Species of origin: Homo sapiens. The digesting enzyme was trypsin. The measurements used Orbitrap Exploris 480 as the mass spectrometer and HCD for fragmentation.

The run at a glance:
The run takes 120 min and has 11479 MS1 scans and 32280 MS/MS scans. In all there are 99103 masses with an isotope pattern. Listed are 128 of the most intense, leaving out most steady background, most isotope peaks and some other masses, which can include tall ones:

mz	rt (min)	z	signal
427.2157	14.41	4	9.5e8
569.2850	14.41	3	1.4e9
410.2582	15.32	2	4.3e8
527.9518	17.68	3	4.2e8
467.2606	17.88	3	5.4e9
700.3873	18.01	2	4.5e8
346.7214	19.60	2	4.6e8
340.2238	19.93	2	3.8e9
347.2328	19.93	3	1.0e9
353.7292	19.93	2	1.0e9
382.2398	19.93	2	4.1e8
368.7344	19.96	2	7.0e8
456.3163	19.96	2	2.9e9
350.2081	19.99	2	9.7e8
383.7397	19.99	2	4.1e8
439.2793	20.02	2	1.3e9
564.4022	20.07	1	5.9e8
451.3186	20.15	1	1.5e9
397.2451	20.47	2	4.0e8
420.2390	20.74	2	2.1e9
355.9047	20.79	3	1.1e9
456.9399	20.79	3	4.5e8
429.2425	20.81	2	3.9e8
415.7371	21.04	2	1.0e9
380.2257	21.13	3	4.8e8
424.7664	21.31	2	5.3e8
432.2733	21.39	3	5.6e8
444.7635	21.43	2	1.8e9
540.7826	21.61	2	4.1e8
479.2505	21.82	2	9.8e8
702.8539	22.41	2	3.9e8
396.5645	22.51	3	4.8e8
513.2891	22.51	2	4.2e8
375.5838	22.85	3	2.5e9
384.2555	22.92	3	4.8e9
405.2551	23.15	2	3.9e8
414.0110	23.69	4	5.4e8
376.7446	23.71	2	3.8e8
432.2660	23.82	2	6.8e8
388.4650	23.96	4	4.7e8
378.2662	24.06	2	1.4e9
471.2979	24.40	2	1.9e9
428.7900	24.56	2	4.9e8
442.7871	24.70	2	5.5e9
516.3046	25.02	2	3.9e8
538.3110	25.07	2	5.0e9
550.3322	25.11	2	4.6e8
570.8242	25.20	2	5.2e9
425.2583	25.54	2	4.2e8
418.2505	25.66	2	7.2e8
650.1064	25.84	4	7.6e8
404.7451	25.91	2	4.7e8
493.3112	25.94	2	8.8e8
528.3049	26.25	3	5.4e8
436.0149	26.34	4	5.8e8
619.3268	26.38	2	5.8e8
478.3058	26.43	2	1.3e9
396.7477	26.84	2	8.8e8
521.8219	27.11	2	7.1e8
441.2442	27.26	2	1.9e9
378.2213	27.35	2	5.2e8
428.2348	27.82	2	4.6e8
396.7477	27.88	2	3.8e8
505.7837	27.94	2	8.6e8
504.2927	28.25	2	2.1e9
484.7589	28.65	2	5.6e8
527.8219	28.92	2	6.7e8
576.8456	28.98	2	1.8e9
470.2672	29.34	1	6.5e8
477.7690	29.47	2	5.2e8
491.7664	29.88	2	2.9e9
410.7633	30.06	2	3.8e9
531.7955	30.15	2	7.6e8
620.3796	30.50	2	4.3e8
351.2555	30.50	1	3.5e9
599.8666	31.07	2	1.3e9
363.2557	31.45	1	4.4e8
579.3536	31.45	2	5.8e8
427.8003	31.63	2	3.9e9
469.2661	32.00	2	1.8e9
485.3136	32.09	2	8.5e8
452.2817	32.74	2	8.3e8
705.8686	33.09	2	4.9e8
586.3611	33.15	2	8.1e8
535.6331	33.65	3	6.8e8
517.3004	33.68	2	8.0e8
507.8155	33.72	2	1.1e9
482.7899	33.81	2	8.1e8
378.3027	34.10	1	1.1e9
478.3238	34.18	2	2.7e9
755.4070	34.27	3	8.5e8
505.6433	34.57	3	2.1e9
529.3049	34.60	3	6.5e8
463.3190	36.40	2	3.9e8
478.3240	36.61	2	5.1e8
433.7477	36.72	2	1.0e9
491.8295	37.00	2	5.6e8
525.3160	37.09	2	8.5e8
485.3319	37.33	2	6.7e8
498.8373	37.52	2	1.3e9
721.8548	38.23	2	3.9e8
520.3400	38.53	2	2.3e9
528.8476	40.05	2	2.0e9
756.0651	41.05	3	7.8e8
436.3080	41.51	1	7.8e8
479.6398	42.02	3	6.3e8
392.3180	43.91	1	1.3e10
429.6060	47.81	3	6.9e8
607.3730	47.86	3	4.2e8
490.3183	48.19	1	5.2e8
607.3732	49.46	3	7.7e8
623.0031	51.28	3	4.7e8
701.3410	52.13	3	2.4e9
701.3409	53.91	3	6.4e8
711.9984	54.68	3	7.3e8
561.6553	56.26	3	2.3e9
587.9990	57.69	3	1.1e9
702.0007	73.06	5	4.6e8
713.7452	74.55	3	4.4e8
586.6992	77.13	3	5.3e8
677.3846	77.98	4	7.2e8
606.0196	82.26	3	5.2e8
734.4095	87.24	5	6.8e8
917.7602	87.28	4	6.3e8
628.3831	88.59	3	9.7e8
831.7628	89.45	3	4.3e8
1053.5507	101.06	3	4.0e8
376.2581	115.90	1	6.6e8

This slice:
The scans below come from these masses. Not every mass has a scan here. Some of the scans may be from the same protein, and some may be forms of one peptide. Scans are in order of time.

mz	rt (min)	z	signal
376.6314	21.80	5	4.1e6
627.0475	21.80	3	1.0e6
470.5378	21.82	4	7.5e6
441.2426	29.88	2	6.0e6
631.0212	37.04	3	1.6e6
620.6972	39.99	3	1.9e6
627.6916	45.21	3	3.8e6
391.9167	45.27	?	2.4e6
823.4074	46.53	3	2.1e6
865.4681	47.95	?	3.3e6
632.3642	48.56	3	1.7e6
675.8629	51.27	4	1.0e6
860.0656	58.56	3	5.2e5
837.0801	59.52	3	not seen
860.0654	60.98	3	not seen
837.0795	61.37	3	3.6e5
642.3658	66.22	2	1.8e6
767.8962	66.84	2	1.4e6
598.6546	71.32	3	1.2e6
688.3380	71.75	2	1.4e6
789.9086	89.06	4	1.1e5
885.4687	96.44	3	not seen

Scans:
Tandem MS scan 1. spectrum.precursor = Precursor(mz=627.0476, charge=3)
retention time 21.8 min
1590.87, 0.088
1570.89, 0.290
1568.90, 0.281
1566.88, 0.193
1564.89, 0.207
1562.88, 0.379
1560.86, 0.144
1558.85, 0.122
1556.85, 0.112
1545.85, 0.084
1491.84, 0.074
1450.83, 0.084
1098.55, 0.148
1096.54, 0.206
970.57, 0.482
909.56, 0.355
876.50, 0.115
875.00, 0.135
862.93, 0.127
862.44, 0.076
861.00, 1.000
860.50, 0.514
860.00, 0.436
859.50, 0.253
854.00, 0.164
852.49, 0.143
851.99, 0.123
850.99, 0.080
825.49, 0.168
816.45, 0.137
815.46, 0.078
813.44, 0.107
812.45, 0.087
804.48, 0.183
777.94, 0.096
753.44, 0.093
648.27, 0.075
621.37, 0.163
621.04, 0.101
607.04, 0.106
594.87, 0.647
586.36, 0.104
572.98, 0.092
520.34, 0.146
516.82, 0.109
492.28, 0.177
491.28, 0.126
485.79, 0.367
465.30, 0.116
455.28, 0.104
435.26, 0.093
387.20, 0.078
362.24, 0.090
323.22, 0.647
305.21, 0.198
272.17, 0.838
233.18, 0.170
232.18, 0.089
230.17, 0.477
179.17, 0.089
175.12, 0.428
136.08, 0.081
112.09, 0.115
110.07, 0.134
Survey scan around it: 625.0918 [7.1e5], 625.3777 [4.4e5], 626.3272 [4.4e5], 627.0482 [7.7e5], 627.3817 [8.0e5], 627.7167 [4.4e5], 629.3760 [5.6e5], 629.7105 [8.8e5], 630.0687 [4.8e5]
Candidates, best first:
* (tmtpro)-GK(tmtpro)DHK(tmtpro)EPR | 85%
Matched peaks: Imm-H (110.07); Imm-R-NH3 (112.09); y(1) (175.12); y(2) (272.17); intact tag (305.21); b(1) (362.24); b(3)^2 (455.28); y(5)^2 (485.79); precursor-H2O^3 (621.04); precursor-NH3^3 (621.37); b(6)^2 (804.48); b(3) (909.56); y(5) (970.57)

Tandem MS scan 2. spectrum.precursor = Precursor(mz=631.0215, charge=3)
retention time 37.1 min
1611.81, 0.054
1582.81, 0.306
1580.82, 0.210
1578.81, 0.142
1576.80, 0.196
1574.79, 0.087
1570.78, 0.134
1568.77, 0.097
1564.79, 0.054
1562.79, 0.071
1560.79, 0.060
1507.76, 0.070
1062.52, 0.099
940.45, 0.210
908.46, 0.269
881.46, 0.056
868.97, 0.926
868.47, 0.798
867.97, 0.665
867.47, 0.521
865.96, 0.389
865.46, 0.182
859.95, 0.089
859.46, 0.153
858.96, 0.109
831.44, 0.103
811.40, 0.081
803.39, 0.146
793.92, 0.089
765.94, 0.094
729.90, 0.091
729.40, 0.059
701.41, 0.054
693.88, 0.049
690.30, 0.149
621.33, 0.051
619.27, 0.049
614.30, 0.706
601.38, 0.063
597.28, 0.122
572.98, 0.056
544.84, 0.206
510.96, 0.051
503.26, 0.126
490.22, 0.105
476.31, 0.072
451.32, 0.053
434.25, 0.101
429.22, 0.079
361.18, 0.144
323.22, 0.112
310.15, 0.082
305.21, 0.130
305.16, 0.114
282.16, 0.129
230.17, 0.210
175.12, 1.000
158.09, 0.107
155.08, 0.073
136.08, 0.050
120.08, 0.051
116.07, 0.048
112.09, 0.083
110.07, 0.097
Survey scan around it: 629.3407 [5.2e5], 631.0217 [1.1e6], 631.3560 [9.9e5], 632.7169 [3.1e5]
Candidates, best first: unidentified

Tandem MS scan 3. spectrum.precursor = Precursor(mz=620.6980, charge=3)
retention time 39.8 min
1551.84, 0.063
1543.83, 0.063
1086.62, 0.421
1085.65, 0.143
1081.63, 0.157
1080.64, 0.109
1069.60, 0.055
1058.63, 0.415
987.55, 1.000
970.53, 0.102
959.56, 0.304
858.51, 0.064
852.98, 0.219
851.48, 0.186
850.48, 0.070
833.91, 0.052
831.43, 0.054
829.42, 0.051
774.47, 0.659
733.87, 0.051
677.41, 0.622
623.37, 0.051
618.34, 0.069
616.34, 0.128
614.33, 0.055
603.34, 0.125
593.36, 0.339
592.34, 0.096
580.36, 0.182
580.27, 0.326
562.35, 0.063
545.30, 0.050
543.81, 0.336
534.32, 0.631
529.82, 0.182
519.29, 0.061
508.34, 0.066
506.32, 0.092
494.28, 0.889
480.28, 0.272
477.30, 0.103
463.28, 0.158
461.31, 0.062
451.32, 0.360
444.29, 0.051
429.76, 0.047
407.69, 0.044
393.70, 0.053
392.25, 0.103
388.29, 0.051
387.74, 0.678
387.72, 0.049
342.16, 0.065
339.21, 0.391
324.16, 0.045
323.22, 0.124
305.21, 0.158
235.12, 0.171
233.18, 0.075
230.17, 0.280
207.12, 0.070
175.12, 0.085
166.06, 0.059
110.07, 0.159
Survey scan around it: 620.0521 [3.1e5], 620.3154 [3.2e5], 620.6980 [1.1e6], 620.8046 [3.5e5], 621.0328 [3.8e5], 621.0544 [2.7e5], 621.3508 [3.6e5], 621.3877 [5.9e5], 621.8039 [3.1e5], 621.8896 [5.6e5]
Candidates, best first:
* (tmtpro)-RPGTAAEVPPEK(tmtpro) | 99%
Matched peaks: intact tag (305.21); PPE internal (324.16); y(3)^2 (339.21); y(4)^2 (387.74); b(6)^2 (429.76); y(1) (451.32); b(1) (461.31); b(7)^2 (494.28); b(8)^2 (543.81); y(2)-H2O (562.35); y(2) (580.36); b(9)^2 (592.34); y(3) (677.41); y(4) (774.47); b(6) (858.51); a(7) (959.56); b(7)-NH3 (970.53); b(7) (987.55); a(8) (1058.63); b(8)-NH3 (1069.60); b(8) (1086.62)

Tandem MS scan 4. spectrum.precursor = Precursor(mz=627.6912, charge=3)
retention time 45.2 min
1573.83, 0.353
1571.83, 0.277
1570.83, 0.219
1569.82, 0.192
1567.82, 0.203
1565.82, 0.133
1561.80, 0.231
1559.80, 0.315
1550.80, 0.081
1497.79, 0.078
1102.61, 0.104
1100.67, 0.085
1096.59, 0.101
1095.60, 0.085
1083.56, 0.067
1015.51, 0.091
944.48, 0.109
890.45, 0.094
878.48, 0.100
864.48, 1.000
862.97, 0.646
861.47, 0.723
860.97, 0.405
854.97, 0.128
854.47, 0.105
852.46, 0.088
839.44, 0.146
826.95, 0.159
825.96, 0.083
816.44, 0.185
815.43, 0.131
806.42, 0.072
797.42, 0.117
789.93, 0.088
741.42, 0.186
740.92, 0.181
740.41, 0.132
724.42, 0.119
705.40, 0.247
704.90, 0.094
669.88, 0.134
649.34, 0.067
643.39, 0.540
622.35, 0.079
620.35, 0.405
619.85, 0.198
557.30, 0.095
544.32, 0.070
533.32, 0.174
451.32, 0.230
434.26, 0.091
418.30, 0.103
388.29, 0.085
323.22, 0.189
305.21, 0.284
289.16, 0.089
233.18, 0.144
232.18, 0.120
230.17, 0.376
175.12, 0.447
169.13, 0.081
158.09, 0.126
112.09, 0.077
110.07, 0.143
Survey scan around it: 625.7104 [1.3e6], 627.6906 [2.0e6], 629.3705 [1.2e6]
Candidates, best first:
* (tmtpro)-EK(tmtpro)AEGDVAALNR | 99%
Matched peaks: Imm-R-NH3 (112.09); y(1)-NH3 (158.09); y(1) (175.12); y(2) (289.16); intact tag (305.21); b(1) (434.26); y(5) (544.32); b(6)^2 (619.85); y(6) (643.39); b(8)^2 (704.90); y(11)^2 (724.42); b(9)^2 (740.41); y(8)-H2O (797.42); y(8) (815.43); y(9) (944.48); y(10) (1015.51)

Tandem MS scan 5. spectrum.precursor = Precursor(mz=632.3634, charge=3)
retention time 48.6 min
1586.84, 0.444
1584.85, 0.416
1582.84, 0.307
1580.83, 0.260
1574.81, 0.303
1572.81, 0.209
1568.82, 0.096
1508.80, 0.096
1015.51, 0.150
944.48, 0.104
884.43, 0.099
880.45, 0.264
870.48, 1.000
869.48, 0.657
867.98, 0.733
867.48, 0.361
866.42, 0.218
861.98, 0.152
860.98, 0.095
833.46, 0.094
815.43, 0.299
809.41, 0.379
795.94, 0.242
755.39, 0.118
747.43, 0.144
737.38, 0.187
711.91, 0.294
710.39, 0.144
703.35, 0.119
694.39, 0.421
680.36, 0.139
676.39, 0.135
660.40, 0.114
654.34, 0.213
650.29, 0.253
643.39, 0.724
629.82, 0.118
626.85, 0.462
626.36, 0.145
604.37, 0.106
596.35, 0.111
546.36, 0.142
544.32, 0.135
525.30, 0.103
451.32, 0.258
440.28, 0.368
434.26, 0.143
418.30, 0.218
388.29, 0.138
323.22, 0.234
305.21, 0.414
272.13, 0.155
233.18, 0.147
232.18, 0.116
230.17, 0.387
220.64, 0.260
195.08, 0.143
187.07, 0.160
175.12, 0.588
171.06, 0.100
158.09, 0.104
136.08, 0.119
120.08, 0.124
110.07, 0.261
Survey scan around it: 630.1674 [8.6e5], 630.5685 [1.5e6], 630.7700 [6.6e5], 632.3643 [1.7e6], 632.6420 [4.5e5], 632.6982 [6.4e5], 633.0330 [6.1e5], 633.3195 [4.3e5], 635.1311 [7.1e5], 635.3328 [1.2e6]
Against scan 4, this peptide measures about 14.02 Da heavier. Recurring here: that scan's y(1), y(5), y(6), y(8), y(9) and y(10). Shifted by that mass, divided by the ion's charge: scan 4's b(6)^2 to 626.85, b(8)^2 to 711.91, b(9)^2 to 747.43.
Candidates, best first:
* (tmtpro)-E(me)K(tmtpro)AEGDVAALNR | 85%
Matched peaks: y(1)-NH3 (158.09); y(1) (175.12); y(2)-NH3 (272.13); intact tag (305.21); y(5) (544.32); precursor-H2O^3 (626.36); b(6)^2 (626.85); y(6) (643.39); b(7)^2 (676.39); b(8)^2 (711.91); b(9)^2 (747.43); y(8) (815.43); y(9) (944.48); y(10) (1015.51)

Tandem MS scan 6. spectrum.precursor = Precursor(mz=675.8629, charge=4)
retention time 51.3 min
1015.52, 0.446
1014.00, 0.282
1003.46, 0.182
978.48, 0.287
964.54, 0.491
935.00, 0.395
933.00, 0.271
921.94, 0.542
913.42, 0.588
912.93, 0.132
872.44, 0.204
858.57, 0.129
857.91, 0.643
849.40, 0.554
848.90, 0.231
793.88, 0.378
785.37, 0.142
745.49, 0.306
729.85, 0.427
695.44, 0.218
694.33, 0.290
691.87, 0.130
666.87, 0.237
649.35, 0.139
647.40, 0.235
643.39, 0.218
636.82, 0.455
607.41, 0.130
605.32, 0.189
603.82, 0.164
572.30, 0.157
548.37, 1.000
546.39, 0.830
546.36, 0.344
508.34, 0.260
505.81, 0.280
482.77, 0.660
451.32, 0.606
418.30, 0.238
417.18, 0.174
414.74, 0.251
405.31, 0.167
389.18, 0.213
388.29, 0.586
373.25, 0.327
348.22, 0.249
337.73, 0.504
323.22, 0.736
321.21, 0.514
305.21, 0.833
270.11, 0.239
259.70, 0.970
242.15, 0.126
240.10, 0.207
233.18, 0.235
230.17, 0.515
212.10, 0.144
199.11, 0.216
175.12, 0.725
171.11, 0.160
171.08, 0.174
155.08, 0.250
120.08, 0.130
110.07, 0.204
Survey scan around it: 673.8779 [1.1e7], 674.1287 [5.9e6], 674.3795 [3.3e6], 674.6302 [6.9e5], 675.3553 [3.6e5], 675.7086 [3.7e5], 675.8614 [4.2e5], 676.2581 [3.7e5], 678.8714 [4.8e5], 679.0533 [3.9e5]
Candidates, best first:
* K(tmtpro)IQALQQQADEAEDRAQGLQR | 99%
Matched peaks: y(1) (175.12); intact tag (305.21); b(3)^2 (337.73); b(4)^2 (373.25); a(1) (405.31); y(7)^2 (414.74); b(2) (546.39); y(10)^2 (572.30); y(11)^2 (636.82); y(12)^2 (694.33); y(13)^2 (729.85); b(4) (745.49); y(14)-NH3^2 (785.37); y(14)^2 (793.88); y(15)-H2O^2 (848.90); y(15)-NH3^2 (849.40); y(15)^2 (857.91); b(5) (858.57); y(16)-H2O^2 (912.93); y(16)-NH3^2 (913.42); y(16)^2 (921.94); y(17)^2 (978.48); y(18)^2 (1014.00)

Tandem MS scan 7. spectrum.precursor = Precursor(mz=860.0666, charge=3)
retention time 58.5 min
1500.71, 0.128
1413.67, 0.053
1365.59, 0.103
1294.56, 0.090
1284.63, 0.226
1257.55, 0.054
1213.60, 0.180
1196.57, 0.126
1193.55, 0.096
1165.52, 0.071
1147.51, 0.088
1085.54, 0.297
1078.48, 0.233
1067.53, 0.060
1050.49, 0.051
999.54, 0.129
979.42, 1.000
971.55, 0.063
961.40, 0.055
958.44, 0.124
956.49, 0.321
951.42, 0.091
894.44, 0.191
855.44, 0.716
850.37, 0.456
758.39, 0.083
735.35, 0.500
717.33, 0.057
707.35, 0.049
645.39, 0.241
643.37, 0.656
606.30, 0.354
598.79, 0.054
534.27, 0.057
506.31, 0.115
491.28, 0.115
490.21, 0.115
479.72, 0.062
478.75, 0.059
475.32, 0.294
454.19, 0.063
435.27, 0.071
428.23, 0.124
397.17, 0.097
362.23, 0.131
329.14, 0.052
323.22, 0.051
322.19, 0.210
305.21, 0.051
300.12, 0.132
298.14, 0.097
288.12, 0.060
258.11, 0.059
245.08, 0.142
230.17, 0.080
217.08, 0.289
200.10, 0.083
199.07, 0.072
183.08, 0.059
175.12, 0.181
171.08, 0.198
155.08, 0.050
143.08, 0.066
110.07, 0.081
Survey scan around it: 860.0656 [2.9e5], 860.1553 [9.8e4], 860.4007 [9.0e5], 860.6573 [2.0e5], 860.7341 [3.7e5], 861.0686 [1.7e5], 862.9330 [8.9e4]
Candidates, best first:
* (tmtpro)-GEDEDEVSEAQETPDHAIFR | 99%
Matched peaks: Imm-H (110.07); y(1) (175.12); SE-H2O internal (199.07); AQ internal (200.10); SE internal (217.08); ED internal (245.08); QE internal (258.11); SEA internal (288.12); intact tag (305.21); y(2) (322.19); EAQ internal (329.14); b(1) (362.23); y(7)^2 (428.23); y(3) (435.27); y(8)^2 (478.75); b(2) (491.28); y(4) (506.31); y(9)-H2O^2 (534.27); y(10)-NH3^2 (598.79); b(3) (606.30); y(5) (643.37); a(4) (707.35); b(4)-H2O (717.33); b(4) (735.35); y(6) (758.39); b(5) (850.37); y(7) (855.44); a(6) (951.42); y(8) (956.49); b(6)-H2O (961.40); b(6) (979.42); a(7) (1050.49); y(9)-H2O (1067.53); b(7) (1078.48); y(9) (1085.54); b(8)-H2O (1147.51); b(8) (1165.52); y(10)-NH3 (1196.57); y(10) (1213.60); y(11) (1284.63); b(9) (1294.56); b(10) (1365.59); y(12) (1413.67); y(13) (1500.71)

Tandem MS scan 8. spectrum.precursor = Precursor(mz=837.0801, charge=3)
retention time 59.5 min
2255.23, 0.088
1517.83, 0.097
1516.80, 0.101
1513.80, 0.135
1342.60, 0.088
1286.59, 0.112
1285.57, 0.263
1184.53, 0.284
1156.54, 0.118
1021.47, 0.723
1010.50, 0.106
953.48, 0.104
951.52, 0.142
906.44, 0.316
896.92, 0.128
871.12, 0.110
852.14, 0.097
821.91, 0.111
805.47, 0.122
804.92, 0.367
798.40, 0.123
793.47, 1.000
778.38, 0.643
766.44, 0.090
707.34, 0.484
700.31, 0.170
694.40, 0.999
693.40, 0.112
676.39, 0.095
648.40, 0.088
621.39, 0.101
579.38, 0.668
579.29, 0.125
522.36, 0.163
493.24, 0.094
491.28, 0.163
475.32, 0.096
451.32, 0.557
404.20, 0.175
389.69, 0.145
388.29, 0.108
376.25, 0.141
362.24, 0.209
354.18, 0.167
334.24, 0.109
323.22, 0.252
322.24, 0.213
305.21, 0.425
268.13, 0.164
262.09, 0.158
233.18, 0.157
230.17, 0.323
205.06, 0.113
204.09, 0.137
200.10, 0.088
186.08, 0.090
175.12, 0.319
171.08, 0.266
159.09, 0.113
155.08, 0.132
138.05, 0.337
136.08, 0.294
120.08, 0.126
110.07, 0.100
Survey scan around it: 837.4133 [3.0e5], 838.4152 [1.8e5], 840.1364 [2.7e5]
Candidates, best first:
* (tmtpro)-GGC(cam)QAQDYTGGM(ox)GIVN(deam)GAK(tmtpro) | 90%
Matched peaks: Imm-Y (136.08); QA internal (200.10); GM(ox) internal (205.06); GGM(ox) internal (262.09); intact tag (305.21); a(1) (334.24); b(1) (362.24); y(1) (451.32); y(2) (522.36); b(3) (579.29); y(3) (579.38); y(4)-H2O (676.39); y(4) (694.40); b(4) (707.34); b(5) (778.38); y(5) (793.47); b(6) (906.44); b(7) (1021.47); a(8) (1156.54); b(8) (1184.53); b(9) (1285.57); b(10) (1342.60)

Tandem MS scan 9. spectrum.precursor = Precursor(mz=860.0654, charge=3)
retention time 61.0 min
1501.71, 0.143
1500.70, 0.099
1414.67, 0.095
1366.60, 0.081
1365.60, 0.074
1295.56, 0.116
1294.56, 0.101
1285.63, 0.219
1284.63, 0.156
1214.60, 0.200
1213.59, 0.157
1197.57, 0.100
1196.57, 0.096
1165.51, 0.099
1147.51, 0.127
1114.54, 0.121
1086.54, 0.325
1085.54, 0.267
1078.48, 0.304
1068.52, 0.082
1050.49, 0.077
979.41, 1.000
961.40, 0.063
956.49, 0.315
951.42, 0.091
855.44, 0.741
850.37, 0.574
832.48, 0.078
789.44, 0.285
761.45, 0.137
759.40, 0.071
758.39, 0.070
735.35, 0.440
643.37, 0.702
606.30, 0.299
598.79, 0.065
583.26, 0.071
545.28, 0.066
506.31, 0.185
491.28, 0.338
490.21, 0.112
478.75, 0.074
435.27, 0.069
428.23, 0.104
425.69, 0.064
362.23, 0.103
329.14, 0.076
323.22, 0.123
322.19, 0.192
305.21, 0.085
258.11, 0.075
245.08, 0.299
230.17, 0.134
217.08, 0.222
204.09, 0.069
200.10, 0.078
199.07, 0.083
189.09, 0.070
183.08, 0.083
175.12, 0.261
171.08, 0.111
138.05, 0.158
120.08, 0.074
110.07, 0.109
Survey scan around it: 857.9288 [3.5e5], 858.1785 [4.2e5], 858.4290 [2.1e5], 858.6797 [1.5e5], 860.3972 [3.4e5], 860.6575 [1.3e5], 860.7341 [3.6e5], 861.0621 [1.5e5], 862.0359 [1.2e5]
The same precursor as scan 7, but 2 min later. The peaks in common include that scan's y(7), y(7)^2, y(8), y(8)^2, y(9), y(10), y(11) and y(13).
Candidates, best first:
* (tmtpro)-GEDEDEVSEAQETPDHAIFR | 99%
Matched peaks: Imm-H (110.07); Imm-F (120.08); y(1) (175.12); SE-CO internal (189.09); SE-H2O internal (199.07); AQ internal (200.10); SE internal (217.08); ED internal (245.08); QE internal (258.11); intact tag (305.21); y(2) (322.19); EAQ internal (329.14); b(1) (362.23); y(7)^2 (428.23); y(3) (435.27); y(8)^2 (478.75); b(2) (491.28); y(4) (506.31); y(10)-NH3^2 (598.79); b(3) (606.30); y(5) (643.37); b(4) (735.35); y(6) (758.39); b(5) (850.37); y(7) (855.44); a(6) (951.42); y(8) (956.49); b(6)-H2O (961.40); b(6) (979.41); a(7) (1050.49); b(7) (1078.48); y(9) (1085.54); y(9)+i (1086.54); b(8)-H2O (1147.51); b(8) (1165.51); y(10)-NH3 (1196.57); y(10)-NH3+i (1197.57); y(10) (1213.59); y(10)+i (1214.60); y(11) (1284.63); y(11)+i (1285.63); b(9) (1294.56); b(9)+i (1295.56); b(10) (1365.60); b(10)+i (1366.60); y(13) (1500.70); y(13)+i (1501.71)

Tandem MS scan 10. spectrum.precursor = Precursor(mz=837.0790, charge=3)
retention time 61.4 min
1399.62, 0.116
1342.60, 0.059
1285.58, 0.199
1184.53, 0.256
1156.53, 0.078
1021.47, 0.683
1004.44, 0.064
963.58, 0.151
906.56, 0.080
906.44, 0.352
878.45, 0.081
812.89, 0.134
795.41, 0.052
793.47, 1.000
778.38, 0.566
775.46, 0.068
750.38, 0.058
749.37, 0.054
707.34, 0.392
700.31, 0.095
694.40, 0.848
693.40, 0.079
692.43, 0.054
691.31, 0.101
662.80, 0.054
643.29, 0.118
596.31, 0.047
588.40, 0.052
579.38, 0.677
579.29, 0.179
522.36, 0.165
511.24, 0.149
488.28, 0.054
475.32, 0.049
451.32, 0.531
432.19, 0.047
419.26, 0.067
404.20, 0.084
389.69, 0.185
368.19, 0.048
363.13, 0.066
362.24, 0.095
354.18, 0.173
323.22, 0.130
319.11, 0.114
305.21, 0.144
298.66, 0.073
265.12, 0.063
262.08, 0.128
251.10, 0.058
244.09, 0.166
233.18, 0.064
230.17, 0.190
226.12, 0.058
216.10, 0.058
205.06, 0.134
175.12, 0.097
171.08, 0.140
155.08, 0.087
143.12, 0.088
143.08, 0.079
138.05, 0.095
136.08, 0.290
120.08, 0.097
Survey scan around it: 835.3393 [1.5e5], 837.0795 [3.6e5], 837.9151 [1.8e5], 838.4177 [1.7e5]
Same precursor as scan 8, but 2 min later. Shared peaks include scan 8's b(8), b(9), b(10), y(1), y(2), y(3), y(4) and y(5).
Candidates, best first:
* (tmtpro)-GGC(cam)QAQDYTGGM(ox)GIVN(deam)GAK(tmtpro) | 99%
Matched peaks: Imm-Y (136.08); GM(ox) internal (205.06); TGG internal (216.10); QD internal (244.09); GGM(ox) internal (262.08); YT internal (265.12); intact tag (305.21); GGM(ox)G internal (319.11); b(1) (362.24); TGGM(ox) internal (363.13); b(2) (419.26); y(1) (451.32); y(2) (522.36); b(3) (579.29); y(3) (579.38); y(4) (694.40); b(4) (707.34); a(5) (750.38); b(5) (778.38); y(5) (793.47); a(6) (878.45); b(6) (906.44); y(6) (906.56); y(7) (963.58); b(7)-NH3 (1004.44); b(7) (1021.47); a(8) (1156.53); b(8) (1184.53); b(9) (1285.58); b(10) (1342.60); b(11) (1399.62)

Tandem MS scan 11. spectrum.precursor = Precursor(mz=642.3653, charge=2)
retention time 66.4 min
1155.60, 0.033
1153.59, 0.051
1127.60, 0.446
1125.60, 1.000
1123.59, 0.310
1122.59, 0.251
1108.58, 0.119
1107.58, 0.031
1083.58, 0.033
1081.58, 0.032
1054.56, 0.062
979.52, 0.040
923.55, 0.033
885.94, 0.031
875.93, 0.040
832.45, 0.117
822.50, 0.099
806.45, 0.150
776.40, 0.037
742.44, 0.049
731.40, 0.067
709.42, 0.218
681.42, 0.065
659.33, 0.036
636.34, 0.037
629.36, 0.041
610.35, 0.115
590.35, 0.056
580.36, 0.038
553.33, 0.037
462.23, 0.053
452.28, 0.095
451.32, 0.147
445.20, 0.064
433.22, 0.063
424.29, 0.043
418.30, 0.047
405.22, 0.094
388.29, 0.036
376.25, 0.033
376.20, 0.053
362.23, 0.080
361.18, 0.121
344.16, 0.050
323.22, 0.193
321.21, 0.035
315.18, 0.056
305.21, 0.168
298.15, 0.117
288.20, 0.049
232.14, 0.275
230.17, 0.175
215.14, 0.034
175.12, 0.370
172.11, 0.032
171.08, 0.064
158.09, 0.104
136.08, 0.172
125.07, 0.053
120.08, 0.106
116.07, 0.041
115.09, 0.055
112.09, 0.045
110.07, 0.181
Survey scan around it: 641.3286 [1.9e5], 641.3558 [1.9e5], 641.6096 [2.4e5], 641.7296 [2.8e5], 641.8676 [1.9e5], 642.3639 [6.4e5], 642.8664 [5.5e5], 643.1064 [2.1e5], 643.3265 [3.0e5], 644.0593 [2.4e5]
Candidates, best first:
* (tmtpro)-FTGVITQ(deam)GR | 99%
Matched peaks: Imm-R-NH3 (112.09); Imm-F (120.08); y(1)-NH3 (158.09); y(1) (175.12); y(2) (232.14); intact tag (305.21); y(3)-NH3 (344.16); y(3) (361.18); a(1) (424.29); y(4)-NH3 (445.20); b(1) (452.28); y(4) (462.23); b(2) (553.33); b(3) (610.35); a(4) (681.42); b(4) (709.42); y(7) (731.40); b(5) (822.50); y(8) (832.45); b(6) (923.55)

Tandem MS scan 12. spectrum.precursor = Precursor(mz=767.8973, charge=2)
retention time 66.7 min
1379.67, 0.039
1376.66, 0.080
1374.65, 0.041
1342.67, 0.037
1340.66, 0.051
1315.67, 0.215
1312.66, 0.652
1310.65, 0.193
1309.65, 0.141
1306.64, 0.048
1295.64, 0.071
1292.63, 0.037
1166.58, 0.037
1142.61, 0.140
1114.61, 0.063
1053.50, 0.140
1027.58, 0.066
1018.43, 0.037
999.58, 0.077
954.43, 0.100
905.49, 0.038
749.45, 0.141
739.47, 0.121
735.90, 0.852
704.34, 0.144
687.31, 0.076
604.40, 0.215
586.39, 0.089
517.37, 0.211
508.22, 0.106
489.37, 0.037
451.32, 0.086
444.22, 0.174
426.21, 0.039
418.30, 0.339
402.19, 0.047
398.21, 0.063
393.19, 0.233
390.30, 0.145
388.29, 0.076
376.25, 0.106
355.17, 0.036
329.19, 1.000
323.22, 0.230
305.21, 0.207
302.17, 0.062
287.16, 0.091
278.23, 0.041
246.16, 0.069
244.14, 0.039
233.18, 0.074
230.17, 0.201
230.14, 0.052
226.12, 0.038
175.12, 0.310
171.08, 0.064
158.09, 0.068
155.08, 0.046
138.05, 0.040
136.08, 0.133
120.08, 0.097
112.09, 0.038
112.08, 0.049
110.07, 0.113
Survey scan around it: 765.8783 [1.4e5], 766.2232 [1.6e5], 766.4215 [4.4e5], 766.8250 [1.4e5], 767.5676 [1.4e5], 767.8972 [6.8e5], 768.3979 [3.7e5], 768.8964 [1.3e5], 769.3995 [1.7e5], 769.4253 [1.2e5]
Candidates, best first:
* (tmtpro)-LVSYPYDM(ox)AR | 99%
Matched peaks: Imm-R-NH3 (112.09); Imm-Y (136.08); y(1)-NH3 (158.09); y(1) (175.12); y(2) (246.16); intact tag (305.21); y(3)-CH4SO (329.19); a(1) (390.30); y(3) (393.19); b(1) (418.30); y(4)-CH4SO (444.22); a(2) (489.37); y(4) (508.22); b(2) (517.37); b(3)-H2O (586.39); b(3) (604.40); y(6)-CH4SO (704.34); precursor-CH4SO^2 (735.90); b(4)-H2O (749.45); y(8)-CH4SO (954.43); a(6) (999.58); y(8) (1018.43); b(6) (1027.58); y(9)-CH4SO (1053.50); a(7) (1114.61); b(7) (1142.61); b(9)-H2O (1342.67)

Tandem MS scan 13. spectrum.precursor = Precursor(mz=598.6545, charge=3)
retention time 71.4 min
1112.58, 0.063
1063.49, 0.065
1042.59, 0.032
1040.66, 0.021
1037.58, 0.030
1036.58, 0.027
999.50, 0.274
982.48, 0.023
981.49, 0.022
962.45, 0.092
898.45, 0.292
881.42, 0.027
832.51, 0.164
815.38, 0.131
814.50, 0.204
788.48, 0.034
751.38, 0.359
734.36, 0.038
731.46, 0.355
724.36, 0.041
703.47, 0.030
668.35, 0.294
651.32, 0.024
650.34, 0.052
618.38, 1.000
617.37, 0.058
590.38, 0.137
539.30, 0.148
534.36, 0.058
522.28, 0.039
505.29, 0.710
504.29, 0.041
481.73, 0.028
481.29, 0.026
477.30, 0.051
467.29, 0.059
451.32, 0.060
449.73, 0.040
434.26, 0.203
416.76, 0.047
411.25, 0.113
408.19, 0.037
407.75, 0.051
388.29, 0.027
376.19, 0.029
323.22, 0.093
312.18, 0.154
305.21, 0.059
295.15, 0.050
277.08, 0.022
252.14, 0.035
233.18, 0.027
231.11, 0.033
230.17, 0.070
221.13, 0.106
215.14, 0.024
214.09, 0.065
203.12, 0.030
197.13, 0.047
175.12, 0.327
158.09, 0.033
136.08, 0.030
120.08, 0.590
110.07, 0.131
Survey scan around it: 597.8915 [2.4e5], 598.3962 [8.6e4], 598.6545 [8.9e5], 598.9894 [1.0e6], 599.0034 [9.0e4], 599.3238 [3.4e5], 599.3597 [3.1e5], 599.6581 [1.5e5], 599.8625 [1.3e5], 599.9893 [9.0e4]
Candidates, best first:
* (tmtpro)-EALLTFM(ox)EQVHR | 99%
Matched peaks: Imm-H (110.07); Imm-F (120.08); y(1)-NH3 (158.09); y(1) (175.12); LT-H2O internal (197.13); LT internal (215.14); M(ox)E internal (277.08); y(2)-NH3 (295.15); intact tag (305.21); y(2) (312.18); y(6)-CH4SO^2 (376.19); y(6)^2 (408.19); y(3) (411.25); b(1) (434.26); y(7)-CH4SO^2 (449.73); a(2) (477.30); y(7)^2 (481.73); b(2) (505.29); y(4)-NH3 (522.28); y(4) (539.30); a(3) (590.38); b(3) (618.38); y(5)-H2O (650.34); y(5)-NH3 (651.32); y(5) (668.35); a(4) (703.47); b(4) (731.46); y(6)-CH4SO (751.38); b(5)-H2O (814.50); y(6) (815.38); b(5) (832.51); y(7)-CH4SO (898.45); y(7) (962.45); y(8)-CH4SO (999.50); y(8) (1063.49); y(9)-CH4SO (1112.58)

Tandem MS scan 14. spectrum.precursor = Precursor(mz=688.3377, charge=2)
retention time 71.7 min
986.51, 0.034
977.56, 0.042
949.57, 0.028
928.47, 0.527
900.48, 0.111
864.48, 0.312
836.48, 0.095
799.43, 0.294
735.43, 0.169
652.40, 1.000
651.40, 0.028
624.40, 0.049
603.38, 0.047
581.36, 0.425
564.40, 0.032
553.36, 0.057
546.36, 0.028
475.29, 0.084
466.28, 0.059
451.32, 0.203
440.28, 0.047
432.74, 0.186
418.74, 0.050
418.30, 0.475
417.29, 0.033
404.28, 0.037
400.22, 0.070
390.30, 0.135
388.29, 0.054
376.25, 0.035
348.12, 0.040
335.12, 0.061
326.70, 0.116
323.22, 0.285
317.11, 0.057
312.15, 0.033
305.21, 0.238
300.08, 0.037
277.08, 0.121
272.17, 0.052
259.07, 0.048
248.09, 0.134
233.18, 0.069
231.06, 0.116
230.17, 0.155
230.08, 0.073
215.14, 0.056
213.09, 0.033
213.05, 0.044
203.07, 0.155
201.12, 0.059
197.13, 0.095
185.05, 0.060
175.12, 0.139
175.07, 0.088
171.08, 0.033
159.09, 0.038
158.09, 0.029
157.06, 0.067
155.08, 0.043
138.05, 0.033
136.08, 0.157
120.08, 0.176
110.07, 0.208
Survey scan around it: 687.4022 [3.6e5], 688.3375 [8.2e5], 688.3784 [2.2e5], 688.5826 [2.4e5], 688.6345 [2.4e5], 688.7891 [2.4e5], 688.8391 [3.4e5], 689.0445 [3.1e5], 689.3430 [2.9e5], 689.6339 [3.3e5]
Candidates, best first:
* (tmtpro)-IYAM(ox)EISDN | 99%
Matched peaks: Imm-Y (136.08); SD-CO internal (175.07); SD-H2O internal (185.05); IS internal (201.12); SD internal (203.07); y(2)-H2O (230.08); y(2)-NH3 (231.06); y(2) (248.09); M(ox)E-H2O internal (259.07); M(ox)E internal (277.08); intact tag (305.21); y(3)-H2O (317.11); y(3) (335.12); AM(ox)E internal (348.12); a(1) (390.30); b(1) (418.30); a(2) (553.36); b(2) (581.36); a(3) (624.40); b(3) (652.40); b(4)-CH4SO (735.43); b(4) (799.43); b(5)-CH4SO (864.48); a(5) (900.48); b(5) (928.47); b(6)-CH4SO (977.56)

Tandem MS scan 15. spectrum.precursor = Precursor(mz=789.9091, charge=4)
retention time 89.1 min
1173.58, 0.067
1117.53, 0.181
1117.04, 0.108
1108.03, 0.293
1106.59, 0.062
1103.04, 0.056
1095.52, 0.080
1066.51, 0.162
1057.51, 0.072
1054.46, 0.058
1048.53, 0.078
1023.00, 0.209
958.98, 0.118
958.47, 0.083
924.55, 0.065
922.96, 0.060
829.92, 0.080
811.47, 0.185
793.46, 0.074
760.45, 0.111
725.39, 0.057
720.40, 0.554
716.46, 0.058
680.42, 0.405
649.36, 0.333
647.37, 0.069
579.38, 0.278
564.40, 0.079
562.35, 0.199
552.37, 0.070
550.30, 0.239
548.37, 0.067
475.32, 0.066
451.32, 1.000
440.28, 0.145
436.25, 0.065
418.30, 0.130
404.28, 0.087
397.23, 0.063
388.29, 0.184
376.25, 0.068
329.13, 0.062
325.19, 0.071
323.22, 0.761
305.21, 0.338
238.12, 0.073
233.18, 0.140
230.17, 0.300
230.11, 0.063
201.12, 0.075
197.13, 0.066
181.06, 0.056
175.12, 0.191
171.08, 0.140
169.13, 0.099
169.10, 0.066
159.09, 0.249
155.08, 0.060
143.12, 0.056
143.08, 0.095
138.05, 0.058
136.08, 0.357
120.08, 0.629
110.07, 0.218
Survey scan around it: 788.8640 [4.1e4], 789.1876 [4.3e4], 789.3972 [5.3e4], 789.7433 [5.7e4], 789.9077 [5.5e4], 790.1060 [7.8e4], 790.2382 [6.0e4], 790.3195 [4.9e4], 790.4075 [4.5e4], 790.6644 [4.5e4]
Candidates, best first:
* (tmtpro)-MNVAPAC(cam)LPERDWAESTLMTQK(tmtpro) | 99%
Matched peaks: Imm-W (159.09); AP internal (169.10); TQ internal (230.11); intact tag (305.21); PAC(cam) internal (329.13); y(4)-H2O^2 (397.23); b(1) (436.25); y(1) (451.32); b(2) (550.30); y(2)-NH3 (562.35); y(2) (579.38); b(3) (649.36); y(3) (680.42); b(4) (720.40); y(4)-H2O (793.46); y(4) (811.47); b(12)^2 (829.92); b(13)^2 (922.96); y(5) (924.55); b(14)^2 (958.47); b(14)^2+i (958.98); b(15)^2 (1023.00); b(7) (1048.53); b(16)-H2O^2 (1057.51); b(16)^2 (1066.51); b(17)-H2O^2 (1108.03); b(17)^2 (1117.04); b(17)^2+i (1117.53); b(18)^2 (1173.58)

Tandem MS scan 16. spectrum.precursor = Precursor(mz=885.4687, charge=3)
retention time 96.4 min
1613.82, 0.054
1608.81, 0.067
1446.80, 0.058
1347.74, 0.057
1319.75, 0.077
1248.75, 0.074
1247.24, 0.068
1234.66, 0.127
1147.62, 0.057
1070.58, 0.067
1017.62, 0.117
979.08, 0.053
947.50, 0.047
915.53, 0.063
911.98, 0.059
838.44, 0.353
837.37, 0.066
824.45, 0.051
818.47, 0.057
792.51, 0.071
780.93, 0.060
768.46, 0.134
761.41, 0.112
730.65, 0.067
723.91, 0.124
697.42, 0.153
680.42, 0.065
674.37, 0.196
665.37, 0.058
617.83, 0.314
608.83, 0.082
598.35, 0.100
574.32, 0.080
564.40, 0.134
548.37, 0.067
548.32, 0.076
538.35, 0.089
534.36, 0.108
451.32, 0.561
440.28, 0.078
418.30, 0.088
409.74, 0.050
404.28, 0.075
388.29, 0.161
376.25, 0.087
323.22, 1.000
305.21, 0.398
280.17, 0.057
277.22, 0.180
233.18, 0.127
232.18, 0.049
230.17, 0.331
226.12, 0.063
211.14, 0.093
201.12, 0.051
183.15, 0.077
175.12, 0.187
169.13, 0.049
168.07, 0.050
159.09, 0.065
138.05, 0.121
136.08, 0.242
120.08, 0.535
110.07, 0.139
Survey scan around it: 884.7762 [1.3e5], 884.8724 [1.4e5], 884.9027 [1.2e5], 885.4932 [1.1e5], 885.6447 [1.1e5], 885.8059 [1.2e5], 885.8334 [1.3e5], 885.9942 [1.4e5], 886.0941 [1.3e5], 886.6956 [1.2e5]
Candidates, best first:
* (tmtpro)-RLEDLSESIVNDFAYM(ox)K(tmtpro) | 99%
Matched peaks: Imm-F (120.08); Imm-Y (136.08); intact tag (305.21); b(4)^2 (409.74); y(1) (451.32); y(2)-CH4SO (534.36); b(7)^2 (574.32); y(2) (598.35); b(8)-H2O^2 (608.83); b(8)^2 (617.83); b(9)-H2O^2 (665.37); b(9)^2 (674.37); y(3)-CH4SO (697.42); b(10)^2 (723.91); y(3) (761.41); y(4)-CH4SO (768.46); b(11)^2 (780.93); b(4) (818.47); b(12)^2 (838.44); b(13)^2 (911.98); y(5)-CH4SO (915.53); b(14)^2 (947.50); b(7) (1147.62); b(8) (1234.66); a(9) (1319.75); b(9) (1347.74); b(10) (1446.80)

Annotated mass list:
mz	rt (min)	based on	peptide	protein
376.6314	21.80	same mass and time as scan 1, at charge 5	(tmtpro)-GK(tmtpro)DHK(tmtpro)EPR	AEBP1
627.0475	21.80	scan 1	(tmtpro)-GK(tmtpro)DHK(tmtpro)EPR	AEBP1
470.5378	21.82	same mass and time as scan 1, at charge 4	(tmtpro)-GK(tmtpro)DHK(tmtpro)EPR	AEBP1
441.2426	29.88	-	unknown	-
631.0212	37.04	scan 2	unknown	-
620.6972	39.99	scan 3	(tmtpro)-RPGTAAEVPPEK(tmtpro)	AEBP1
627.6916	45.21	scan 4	(tmtpro)-EK(tmtpro)AEGDVAALNR	TPM4
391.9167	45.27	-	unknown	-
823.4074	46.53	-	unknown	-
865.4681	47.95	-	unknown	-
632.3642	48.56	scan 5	(tmtpro)-E(me)K(tmtpro)AEGDVAALNR	TPM4
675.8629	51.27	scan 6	K(tmtpro)IQALQQQADEAEDRAQGLQR	TPM4
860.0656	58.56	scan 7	(tmtpro)-GEDEDEVSEAQETPDHAIFR	AEBP1
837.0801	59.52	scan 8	(tmtpro)-GGC(cam)QAQDYTGGM(ox)GIVN(deam)GAK(tmtpro)	AEBP1
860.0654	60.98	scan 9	(tmtpro)-GEDEDEVSEAQETPDHAIFR	AEBP1
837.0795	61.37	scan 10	(tmtpro)-GGC(cam)QAQDYTGGM(ox)GIVN(deam)GAK(tmtpro)	AEBP1
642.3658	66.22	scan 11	(tmtpro)-FTGVITQ(deam)GR	AEBP1 (or a close relative)
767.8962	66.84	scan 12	(tmtpro)-LVSYPYDM(ox)AR	AEBP1
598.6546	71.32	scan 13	(tmtpro)-EALLTFM(ox)EQVHR	AEBP1
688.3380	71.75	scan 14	(tmtpro)-IYAM(ox)EISDN	AEBP1
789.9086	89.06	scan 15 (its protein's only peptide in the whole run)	(tmtpro)-MNVAPAC(cam)LPERDWAESTLMTQK(tmtpro)	F10 (rests on one peptide)
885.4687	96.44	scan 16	(tmtpro)-RLEDLSESIVNDFAYM(ox)K(tmtpro)	TMED10

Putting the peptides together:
- Scans 1, 3, 7, 8, 9, 10, 11, 12, 13 and 14: 8 peptides of Adipocyte enhancer-binding protein 1 (AEBP1, Q8IUX7). These scans cover residues 78-89, 361-368, 454-462, 599-607, 768-777, 794-813, 832-850 and 895-906 of its 1158 residues. 1 of the peptides could also come from a close relative.
- Scans 4, 5 and 6: 2 peptides of Tropomyosin alpha-4 chain (TPM4, P67936). These scans cover residues 13-33 and 43-54 of its 248 residues.